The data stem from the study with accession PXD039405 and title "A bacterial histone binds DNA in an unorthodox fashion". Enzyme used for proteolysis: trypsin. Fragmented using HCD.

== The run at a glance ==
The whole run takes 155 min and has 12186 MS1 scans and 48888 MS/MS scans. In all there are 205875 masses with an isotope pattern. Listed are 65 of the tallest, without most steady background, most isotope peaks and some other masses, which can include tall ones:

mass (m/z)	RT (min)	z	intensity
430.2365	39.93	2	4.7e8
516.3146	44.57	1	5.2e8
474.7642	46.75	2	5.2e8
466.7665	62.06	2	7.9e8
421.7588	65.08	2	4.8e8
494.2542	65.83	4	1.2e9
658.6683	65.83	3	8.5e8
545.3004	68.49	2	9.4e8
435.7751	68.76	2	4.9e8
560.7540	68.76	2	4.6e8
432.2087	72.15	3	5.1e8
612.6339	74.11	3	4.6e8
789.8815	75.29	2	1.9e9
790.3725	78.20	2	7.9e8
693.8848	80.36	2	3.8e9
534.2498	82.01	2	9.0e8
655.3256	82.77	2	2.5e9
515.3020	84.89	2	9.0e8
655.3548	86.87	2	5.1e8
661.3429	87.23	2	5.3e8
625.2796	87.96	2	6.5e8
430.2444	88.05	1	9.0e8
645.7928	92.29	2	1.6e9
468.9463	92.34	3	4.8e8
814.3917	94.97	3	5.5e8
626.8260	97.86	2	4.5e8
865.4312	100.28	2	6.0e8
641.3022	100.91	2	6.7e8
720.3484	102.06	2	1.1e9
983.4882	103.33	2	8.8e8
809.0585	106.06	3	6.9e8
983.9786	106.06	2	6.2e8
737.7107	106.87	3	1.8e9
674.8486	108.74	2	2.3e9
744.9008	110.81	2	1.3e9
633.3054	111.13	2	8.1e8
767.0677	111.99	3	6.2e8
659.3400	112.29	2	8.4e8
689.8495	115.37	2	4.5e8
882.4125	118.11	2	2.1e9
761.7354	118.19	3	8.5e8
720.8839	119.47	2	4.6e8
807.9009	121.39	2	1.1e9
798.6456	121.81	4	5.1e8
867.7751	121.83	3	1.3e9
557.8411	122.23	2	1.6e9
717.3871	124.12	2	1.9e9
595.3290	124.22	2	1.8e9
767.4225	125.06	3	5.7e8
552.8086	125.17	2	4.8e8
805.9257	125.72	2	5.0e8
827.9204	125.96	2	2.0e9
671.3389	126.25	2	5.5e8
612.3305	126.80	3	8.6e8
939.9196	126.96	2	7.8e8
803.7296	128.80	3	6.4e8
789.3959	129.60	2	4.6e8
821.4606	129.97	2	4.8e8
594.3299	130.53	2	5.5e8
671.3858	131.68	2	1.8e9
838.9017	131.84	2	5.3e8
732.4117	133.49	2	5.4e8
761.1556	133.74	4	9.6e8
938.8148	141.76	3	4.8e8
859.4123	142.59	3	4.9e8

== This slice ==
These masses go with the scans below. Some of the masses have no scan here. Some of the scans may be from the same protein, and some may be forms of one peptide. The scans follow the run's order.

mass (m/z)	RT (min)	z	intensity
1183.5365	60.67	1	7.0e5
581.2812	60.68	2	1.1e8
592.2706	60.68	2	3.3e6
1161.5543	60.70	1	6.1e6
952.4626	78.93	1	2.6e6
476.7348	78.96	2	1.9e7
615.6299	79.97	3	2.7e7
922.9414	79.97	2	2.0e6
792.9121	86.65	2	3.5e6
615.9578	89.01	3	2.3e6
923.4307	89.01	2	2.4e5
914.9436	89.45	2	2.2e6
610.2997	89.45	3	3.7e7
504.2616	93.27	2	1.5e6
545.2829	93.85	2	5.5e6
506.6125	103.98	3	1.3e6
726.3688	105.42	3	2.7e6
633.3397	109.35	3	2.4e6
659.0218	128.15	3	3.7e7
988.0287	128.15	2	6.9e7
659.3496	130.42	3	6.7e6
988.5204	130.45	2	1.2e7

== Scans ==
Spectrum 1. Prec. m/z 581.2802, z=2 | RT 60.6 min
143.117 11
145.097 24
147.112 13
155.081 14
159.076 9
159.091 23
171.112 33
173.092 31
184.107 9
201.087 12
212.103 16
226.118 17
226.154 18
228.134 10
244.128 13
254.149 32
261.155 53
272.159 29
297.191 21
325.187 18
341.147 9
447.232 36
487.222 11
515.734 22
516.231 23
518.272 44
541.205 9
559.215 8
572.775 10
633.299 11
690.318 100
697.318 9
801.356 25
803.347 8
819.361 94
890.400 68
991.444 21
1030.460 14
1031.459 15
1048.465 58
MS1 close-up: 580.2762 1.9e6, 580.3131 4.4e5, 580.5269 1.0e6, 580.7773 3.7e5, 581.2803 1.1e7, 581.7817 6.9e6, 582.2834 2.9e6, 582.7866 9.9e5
Peak assignments: 147.112 is y1 | 261.155 is y2 | 447.232 is y3 | 518.272 is y4 | 633.299 is y5 | 690.318 is y6 | 819.361 is y7 | 890.400 is y8 | 991.444 is y9 | 1048.465 is y10 | 171.112 is b2 | 272.159 is b3 | 244.128 is y2-NH3 | 801.356 is y7-H2O | 487.222 is y9-H2O++ | 1030.460 is y10-H2O | 515.734 is y10-H2O++ | 254.149 is b3-H2O | 325.187 is b4-H2O | 697.318 is b8-H2O | 143.117 is a2 | 145.097 is int. TA-CO | 155.081 is int. TA-H2O | 159.076 is int. GT | 173.092 is int. TA | 201.087 is int. AE | 159.091 is immonium W | 516.231 is y10-H2O++ isotope | 1031.459 is y10-H2O isotope
Candidate: LGTAEGDAWNK (prob. 0.99)
From: Malate dehydrogenase (mdh, P61973)

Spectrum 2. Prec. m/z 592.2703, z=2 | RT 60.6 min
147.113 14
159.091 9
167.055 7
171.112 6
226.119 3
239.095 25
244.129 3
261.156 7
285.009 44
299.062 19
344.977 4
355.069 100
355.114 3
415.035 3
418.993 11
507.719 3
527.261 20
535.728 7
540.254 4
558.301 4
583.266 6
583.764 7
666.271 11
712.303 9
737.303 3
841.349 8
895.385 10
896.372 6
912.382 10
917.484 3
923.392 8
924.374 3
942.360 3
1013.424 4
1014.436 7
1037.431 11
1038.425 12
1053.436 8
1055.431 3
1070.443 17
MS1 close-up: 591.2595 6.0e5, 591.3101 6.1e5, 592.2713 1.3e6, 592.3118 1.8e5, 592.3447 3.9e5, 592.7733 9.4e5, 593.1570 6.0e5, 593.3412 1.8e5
Compared with scan 1, this peptide measures about 21.98 Da heavier. Recurring here: scan 1's b2, y1 and y2. Shifted by that mass: that scan's y6 to 712.303, y7 to 841.349, y8 to 912.382, y9 to 1013.424, y10 to 1070.443.
Peak assignments: 147.113 is y1 | 261.156 is y2 | 712.303 is y6 | 841.349 is y7 | 912.382 is y8 | 1013.424 is y9 | 1070.443 is y10 | 535.728 is y10++ | 171.112 is b2 | 666.271 is b7 | 737.303 is b8 | 923.392 is b9 | 1037.431 is b10 | 244.129 is y2-NH3 | 1053.436 is y10-NH3 | 583.266 is precursor-H2O++ | 583.764 is precursor-NH3++ | 159.091 is immonium W | 1038.425 is b10 isotope
Candidate: LGTAEGDAWNK, carrying a sodium ion in place of a proton (+21.982 Da) at an undetermined site (prob. 0.90)
From: Malate dehydrogenase (mdh, P61973)

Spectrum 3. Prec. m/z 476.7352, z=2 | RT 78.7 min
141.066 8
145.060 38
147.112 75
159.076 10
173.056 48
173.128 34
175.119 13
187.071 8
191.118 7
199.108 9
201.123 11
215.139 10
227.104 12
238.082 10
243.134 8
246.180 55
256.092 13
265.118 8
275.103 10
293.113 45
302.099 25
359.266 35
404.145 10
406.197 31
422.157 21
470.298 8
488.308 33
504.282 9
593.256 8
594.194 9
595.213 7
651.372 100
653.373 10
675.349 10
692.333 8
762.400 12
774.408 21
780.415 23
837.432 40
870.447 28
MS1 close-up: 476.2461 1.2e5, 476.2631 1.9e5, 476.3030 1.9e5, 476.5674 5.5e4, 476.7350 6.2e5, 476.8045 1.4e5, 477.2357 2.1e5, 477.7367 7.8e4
Peak assignments: 147.112 is y1 | 246.180 is y2 | 359.266 is y3 | 488.308 is y4 | 651.372 is y5 | 780.415 is y6 | 837.432 is y7 | 173.056 is b2 | 302.099 is b3 | 470.298 is y4-H2O | 762.400 is y6-H2O | 145.060 is a2 | 159.076 is int. GE-CO | 187.071 is int. GE | 215.139 is int. EI-CO | 243.134 is int. EI | 265.118 is int. EY-CO | 275.103 is int. EY-H2O | 293.113 is int. EY | 404.145 is int. EYE-H2O | 406.197 is int. YEI | 422.157 is int. EYE
Candidate: N(+0.98)GEYEIVK (prob. 0.99)
From: Malate dehydrogenase (mdh, P61973)

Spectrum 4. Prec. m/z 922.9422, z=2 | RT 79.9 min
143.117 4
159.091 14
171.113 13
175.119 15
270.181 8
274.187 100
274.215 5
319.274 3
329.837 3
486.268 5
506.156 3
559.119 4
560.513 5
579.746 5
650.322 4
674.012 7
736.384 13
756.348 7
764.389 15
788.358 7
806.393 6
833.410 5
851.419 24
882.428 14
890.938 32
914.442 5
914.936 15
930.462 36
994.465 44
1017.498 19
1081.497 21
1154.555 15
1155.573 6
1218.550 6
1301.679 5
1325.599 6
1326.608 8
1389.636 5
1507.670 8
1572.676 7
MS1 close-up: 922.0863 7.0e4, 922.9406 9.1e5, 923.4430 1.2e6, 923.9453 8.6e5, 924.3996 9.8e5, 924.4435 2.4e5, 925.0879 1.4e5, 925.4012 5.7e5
Peak assignments: 175.119 is y1 | 274.187 is y2 | 486.268 is y4 | 994.465 is y8 | 1081.497 is y9 | 1218.550 is y10 | 1389.636 is y12 | 788.358 is y13++ | 171.113 is b2 | 270.181 is b3 | 764.389 is b7 | 851.419 is b8 | 1017.498 is y9-CH4SO | 1154.555 is y10-CH4SO | 833.410 is b8-H2O | 930.462 is b9-H2O | 143.117 is a2 | 736.384 is a7 | 890.938 is precursor-CH4SO++ | 159.091 is immonium W
Candidate: VAVWGNHSPTM(+15.99)YPDVR (prob. 0.99)
From: Malate dehydrogenase (mdh, P61973)

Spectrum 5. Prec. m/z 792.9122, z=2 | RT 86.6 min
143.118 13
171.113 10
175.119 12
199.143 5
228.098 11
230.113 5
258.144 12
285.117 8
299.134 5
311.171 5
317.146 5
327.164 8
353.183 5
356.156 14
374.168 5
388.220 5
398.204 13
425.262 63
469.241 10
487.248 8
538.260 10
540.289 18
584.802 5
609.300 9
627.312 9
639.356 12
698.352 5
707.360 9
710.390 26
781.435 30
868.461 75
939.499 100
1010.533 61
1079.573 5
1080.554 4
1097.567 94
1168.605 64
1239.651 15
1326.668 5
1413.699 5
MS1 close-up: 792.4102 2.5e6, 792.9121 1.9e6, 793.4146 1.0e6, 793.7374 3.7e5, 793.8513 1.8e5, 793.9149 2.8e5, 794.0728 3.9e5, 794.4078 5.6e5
Peak assignments: 175.119 is y1 | 425.262 is y3 | 540.289 is y4 | 639.356 is y5 | 710.390 is y6 | 781.435 is y7 | 868.461 is y8 | 939.499 is y9 | 1010.533 is y10 | 1097.567 is y11 | 1168.605 is y12 | 584.802 is y12++ | 1239.651 is y13 | 1326.668 is y14 | 1413.699 is y15 | 707.360 is y15++ | 171.113 is b2 | 258.144 is b3 | 487.248 is b6 | 1079.573 is y11-H2O | 1080.554 is y11-NH3 | 327.164 is b4-H2O | 398.204 is b5-H2O | 469.241 is b6-H2O | 627.312 is b8-H2O | 698.352 is b9-H2O | 143.118 is a2 | 230.113 is int. SAA | 317.146 is int. SSAA
Candidate: GLSSAASAASAAVDHIR via the M+1 peak (prob. 0.99)
From: Malate dehydrogenase (mdh, P61973)

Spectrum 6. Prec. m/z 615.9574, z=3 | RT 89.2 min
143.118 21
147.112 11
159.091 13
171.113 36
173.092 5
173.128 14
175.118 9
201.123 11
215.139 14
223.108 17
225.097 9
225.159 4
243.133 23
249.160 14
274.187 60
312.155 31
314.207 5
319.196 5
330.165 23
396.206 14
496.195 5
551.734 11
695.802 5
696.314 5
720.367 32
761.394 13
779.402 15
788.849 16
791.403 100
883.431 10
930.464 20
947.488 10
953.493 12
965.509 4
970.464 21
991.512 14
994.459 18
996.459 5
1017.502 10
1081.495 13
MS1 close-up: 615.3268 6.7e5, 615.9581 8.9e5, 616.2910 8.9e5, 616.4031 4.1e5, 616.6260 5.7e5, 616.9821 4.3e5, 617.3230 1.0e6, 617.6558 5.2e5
Against scan 4, the neutral mass is about 0.98 Da heavier. The peaks in common include scan 4's b2, y1, y2, y8 and y9. Shifted by that mass, divided by the ion's charge: scan 4's y13++ to 788.849.
Peak assignments: 175.118 is y1 | 274.187 is y2 | 994.459 is y8 | 1081.495 is y9 | 695.802 is y12++ | 788.849 is y13++ | 171.113 is b2 | 930.464 is y8-CH4SO | 1017.502 is y9-CH4SO | 143.118 is a2 | 312.155 is int. PDV | 496.195 is int. WGN(+0.98)H | 159.091 is immonium W
Candidate: VAVWGN(+0.98)HSPTM(+15.99)YPDVR (prob. 0.85)
From: Malate dehydrogenase (mdh, P61973)

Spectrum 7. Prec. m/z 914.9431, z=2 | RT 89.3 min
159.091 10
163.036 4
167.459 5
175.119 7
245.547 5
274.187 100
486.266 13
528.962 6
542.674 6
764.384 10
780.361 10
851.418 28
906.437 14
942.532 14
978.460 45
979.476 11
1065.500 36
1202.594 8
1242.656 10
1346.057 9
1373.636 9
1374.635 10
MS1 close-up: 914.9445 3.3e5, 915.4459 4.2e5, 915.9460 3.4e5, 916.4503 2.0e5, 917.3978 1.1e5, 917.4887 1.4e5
Relative to scan 4, the neutral mass is about 16.00 Da lighter. Shared peaks include that scan's b7, b8, y1, y2 and y4. Shifted by that mass: that scan's y8 to 978.460, y9 to 1065.500, y12 to 1373.636.
Peak assignments: 175.119 is y1 | 274.187 is y2 | 486.266 is y4 | 780.361 is y6 | 978.460 is y8 | 1065.500 is y9 | 1373.636 is y12 | 764.384 is b7 | 851.418 is b8 | 906.437 is precursor-NH3++ | 159.091 is immonium W | 1374.635 is y12 isotope
Candidate: VAVWGNHSPTMYPDVR (prob. 0.90)
From: Malate dehydrogenase (mdh, P61973)

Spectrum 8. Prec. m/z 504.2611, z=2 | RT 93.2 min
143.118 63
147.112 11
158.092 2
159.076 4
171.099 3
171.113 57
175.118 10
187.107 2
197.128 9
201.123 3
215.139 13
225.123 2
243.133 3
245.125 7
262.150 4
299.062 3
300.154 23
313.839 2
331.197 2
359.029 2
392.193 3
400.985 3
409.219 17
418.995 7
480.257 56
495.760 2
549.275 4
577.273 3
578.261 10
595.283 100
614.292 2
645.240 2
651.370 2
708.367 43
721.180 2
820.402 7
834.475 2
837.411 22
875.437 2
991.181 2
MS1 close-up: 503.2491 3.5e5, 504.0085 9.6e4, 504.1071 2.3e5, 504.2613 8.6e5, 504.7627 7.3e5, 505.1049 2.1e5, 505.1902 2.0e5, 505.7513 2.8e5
Peak assignments: 175.118 is y1 | 262.150 is y2 | 409.219 is y3 | 480.257 is y4 | 595.283 is y5 | 708.367 is y6 | 837.411 is y7 | 171.113 is b2 | 300.154 is b3 | 158.092 is y1-NH3 | 245.125 is y2-NH3 | 392.193 is y3-NH3 | 577.273 is y5-H2O | 578.261 is y5-NH3 | 143.118 is a2 | 215.139 is int. LE-CO | 225.123 is int. LE-H2O | 243.133 is int. LE
Candidate: GLEIDAFSR (prob. 0.99)
From: Malate dehydrogenase (mdh, P61973)

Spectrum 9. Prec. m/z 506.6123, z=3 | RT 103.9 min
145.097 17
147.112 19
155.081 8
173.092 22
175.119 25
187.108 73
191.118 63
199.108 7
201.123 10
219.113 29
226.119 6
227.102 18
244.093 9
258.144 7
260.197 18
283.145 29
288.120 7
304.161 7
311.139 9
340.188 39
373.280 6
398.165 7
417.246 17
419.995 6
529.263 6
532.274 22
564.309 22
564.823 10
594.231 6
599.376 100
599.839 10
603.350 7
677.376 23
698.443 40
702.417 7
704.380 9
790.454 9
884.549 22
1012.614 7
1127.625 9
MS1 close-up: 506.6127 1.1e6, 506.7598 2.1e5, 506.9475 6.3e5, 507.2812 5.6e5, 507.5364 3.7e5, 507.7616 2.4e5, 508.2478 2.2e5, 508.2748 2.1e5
Peak assignments: 147.112 is y1 | 260.197 is y2 | 373.280 is y3 | 599.376 is y5 | 698.443 is y6 | 884.549 is y7 | 1012.614 is y9 | 1127.625 is y10 | 564.309 is y10++ | 599.839 is y11++ | 219.113 is b2 | 677.376 is y13-NH3++ | 191.118 is a2 | 145.097 is int. AT-CO | 155.081 is int. AT-H2O | 173.092 is int. AT | 199.108 is int. PE-CO | 227.102 is int. PE | 244.093 is int. ADG | 258.144 is int. AK(+58.01) | 288.120 is int. TAD | 340.188 is int. PEL
Candidate: FATADGAK(+58.01)VPELLK (prob. 0.75)
From: Malate dehydrogenase (mdh, P61973), if the peptide is right

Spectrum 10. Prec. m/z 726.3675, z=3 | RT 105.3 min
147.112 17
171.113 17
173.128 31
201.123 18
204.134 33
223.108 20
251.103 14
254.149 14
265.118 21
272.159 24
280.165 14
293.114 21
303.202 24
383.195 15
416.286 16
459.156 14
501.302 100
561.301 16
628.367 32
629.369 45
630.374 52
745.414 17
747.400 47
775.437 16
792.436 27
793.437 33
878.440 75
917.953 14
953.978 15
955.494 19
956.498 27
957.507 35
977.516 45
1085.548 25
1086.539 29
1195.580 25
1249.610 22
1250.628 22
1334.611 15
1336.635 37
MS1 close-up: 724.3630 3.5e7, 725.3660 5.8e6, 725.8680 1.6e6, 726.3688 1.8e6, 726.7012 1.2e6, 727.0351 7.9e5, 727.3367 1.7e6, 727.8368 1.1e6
Peak assignments: 147.112 is y1 | 204.134 is y2 | 303.202 is y3 | 501.302 is y5 | 917.953 is y16++ | 171.113 is b2 | 272.159 is b3 | 254.149 is b3-H2O
Candidate: LGTAEGDAWNK(+57.02)DTFIPTVGK (prob. 0.35)
From: Malate dehydrogenase (mdh, P61973), if the peptide is right

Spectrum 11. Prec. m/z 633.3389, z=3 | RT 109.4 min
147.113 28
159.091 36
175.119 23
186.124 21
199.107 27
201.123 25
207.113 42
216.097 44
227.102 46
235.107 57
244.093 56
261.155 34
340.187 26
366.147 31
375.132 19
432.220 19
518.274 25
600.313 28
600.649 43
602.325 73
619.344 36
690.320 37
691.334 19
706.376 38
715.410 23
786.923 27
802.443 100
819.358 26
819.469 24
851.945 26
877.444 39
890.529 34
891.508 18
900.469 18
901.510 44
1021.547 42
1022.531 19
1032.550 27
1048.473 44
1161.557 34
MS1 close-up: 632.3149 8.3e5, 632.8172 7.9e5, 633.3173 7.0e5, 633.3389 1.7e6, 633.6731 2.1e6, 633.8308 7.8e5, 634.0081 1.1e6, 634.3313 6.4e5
Compared with scan 1, this peptide measures about 736.45 Da heavier. Recurring here: scan 1's y1, y2, y4, y6, y7 and y10.
Peak assignments: 147.113 is y1 | 261.155 is y2 | 518.274 is y4 | 690.320 is y6 | 819.358 is y7 | 1048.473 is y10 | 1161.557 is y11 | 786.923 is y14++ | 600.313 is y16+++ | 890.529 is b8-NH3 | 244.093 is int. GDA | 340.187 is int. PEL | 159.091 is immonium W | 600.649 is y16+++ isotope
Candidate: VPELLK(+57.02)LGTAEGDAWNK (prob. 0.70)
From: Malate dehydrogenase (mdh, P61973), if the peptide is right

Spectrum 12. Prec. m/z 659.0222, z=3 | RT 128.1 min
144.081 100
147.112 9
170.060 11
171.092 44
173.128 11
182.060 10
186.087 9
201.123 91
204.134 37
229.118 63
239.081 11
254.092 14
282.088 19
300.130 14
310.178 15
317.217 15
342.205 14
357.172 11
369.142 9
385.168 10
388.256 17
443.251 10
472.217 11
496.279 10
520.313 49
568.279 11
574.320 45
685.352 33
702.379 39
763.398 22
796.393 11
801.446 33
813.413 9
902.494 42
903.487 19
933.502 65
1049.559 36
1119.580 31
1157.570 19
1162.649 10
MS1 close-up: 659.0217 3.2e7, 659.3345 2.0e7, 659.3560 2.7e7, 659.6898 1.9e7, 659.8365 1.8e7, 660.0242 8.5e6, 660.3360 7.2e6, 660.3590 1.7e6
Peak assignments: 147.112 is y1 | 204.134 is y2 | 317.217 is y3 | 388.256 is y4 | 574.320 is y6 | 702.379 is y7 | 801.446 is y8 | 902.494 is y9 | 1049.559 is y10 | 1162.649 is y11 | 229.118 is b2 | 342.205 is b3 | 443.251 is b4 | 685.352 is b7 | 813.413 is b8 | 496.279 is b5-H2O | 201.123 is a2 | 186.087 is int. AN | 300.130 is int. NGQ
Candidate: DLLTANGQIFTVQGEAIGK (prob. 0.99)
From: Malate dehydrogenase (mdh, P61973)

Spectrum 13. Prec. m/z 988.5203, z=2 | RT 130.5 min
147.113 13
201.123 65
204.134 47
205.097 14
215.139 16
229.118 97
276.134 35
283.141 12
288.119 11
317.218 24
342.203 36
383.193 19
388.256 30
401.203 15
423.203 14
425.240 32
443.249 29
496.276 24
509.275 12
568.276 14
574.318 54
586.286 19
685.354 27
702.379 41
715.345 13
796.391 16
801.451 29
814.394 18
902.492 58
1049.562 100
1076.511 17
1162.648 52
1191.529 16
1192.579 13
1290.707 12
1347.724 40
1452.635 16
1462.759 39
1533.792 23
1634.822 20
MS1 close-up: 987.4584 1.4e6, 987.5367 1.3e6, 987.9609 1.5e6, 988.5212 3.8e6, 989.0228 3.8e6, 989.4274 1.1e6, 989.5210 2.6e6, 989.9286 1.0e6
Relative to scan 12, this peptide measures about 0.98 Da heavier. Recurring here: that scan's y3, y4, y6, y7, y8, y9, y10 and y11. Shifted by that mass: that scan's b8 to 814.394.
Peak assignments: 147.113 is y1 | 204.134 is y2 | 317.218 is y3 | 388.256 is y4 | 574.318 is y6 | 702.379 is y7 | 801.451 is y8 | 902.492 is y9 | 1049.562 is y10 | 1162.648 is y11 | 1290.707 is y12 | 1347.724 is y13 | 1462.759 is y14 | 1533.792 is y15 | 1634.822 is y16 | 229.118 is b2 | 342.203 is b3 | 443.249 is b4 | 814.394 is b8 | 685.354 is y7-NH3 | 425.240 is b4-H2O | 496.276 is b5-H2O | 796.391 is b8-H2O | 201.123 is a2 | 215.139 is int. LT | 288.119 is int. TAN(+0.98) | 401.203 is int. LTAN(+0.98)
Candidate: DLLTAN(+0.98)GQIFTVQGEAIGK (prob. 0.99)
From: Malate dehydrogenase (mdh, P61973)

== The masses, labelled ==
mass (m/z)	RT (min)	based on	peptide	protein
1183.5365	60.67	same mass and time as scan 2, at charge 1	LGTAEGDAWNK plus a sodium ion in place of a proton (+21.982 Da), site not determined	mdh
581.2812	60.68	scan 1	LGTAEGDAWNK	mdh
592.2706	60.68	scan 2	LGTAEGDAWNK plus a sodium ion in place of a proton (+21.982 Da), site not determined	mdh
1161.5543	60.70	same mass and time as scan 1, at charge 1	LGTAEGDAWNK	mdh
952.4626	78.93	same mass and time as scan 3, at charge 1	N(+0.98)GEYEIVK	mdh
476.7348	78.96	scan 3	N(+0.98)GEYEIVK	mdh
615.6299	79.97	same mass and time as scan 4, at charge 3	VAVWGNHSPTM(+15.99)YPDVR	mdh
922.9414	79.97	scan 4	VAVWGNHSPTM(+15.99)YPDVR	mdh
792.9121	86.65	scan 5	GLSSAASAASAAVDHIR via the M+1 peak	mdh
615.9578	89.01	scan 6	VAVWGN(+0.98)HSPTM(+15.99)YPDVR	mdh
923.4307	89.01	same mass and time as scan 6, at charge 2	VAVWGN(+0.98)HSPTM(+15.99)YPDVR	mdh
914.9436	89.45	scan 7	VAVWGNHSPTMYPDVR	mdh
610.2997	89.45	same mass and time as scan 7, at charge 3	VAVWGNHSPTMYPDVR	mdh
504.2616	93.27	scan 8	GLEIDAFSR	mdh
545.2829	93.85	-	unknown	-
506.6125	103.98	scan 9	FATADGAK(+58.01)VPELLK (uncertain)	mdh, if the peptide is right
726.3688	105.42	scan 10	LGTAEGDAWNK(+57.02)DTFIPTVGK (only a guess)	mdh, if the peptide is right
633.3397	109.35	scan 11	VPELLK(+57.02)LGTAEGDAWNK (uncertain)	mdh, if the peptide is right
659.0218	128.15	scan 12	DLLTANGQIFTVQGEAIGK	mdh
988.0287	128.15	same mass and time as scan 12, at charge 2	DLLTANGQIFTVQGEAIGK	mdh
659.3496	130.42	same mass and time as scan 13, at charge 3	DLLTAN(+0.98)GQIFTVQGEAIGK	mdh
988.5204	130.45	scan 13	DLLTAN(+0.98)GQIFTVQGEAIGK	mdh

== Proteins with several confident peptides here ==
- Scans 1, 2, 3, 4, 5, 6, 7, 8, 12 and 13: 6 peptides of Malate dehydrogenase (mdh, P61973). These scans cover residues 102-120, 186-201, 216-226, 245-261 and 298-314 of its 335 residues. Scans 9, 10 and 11 may belong here too.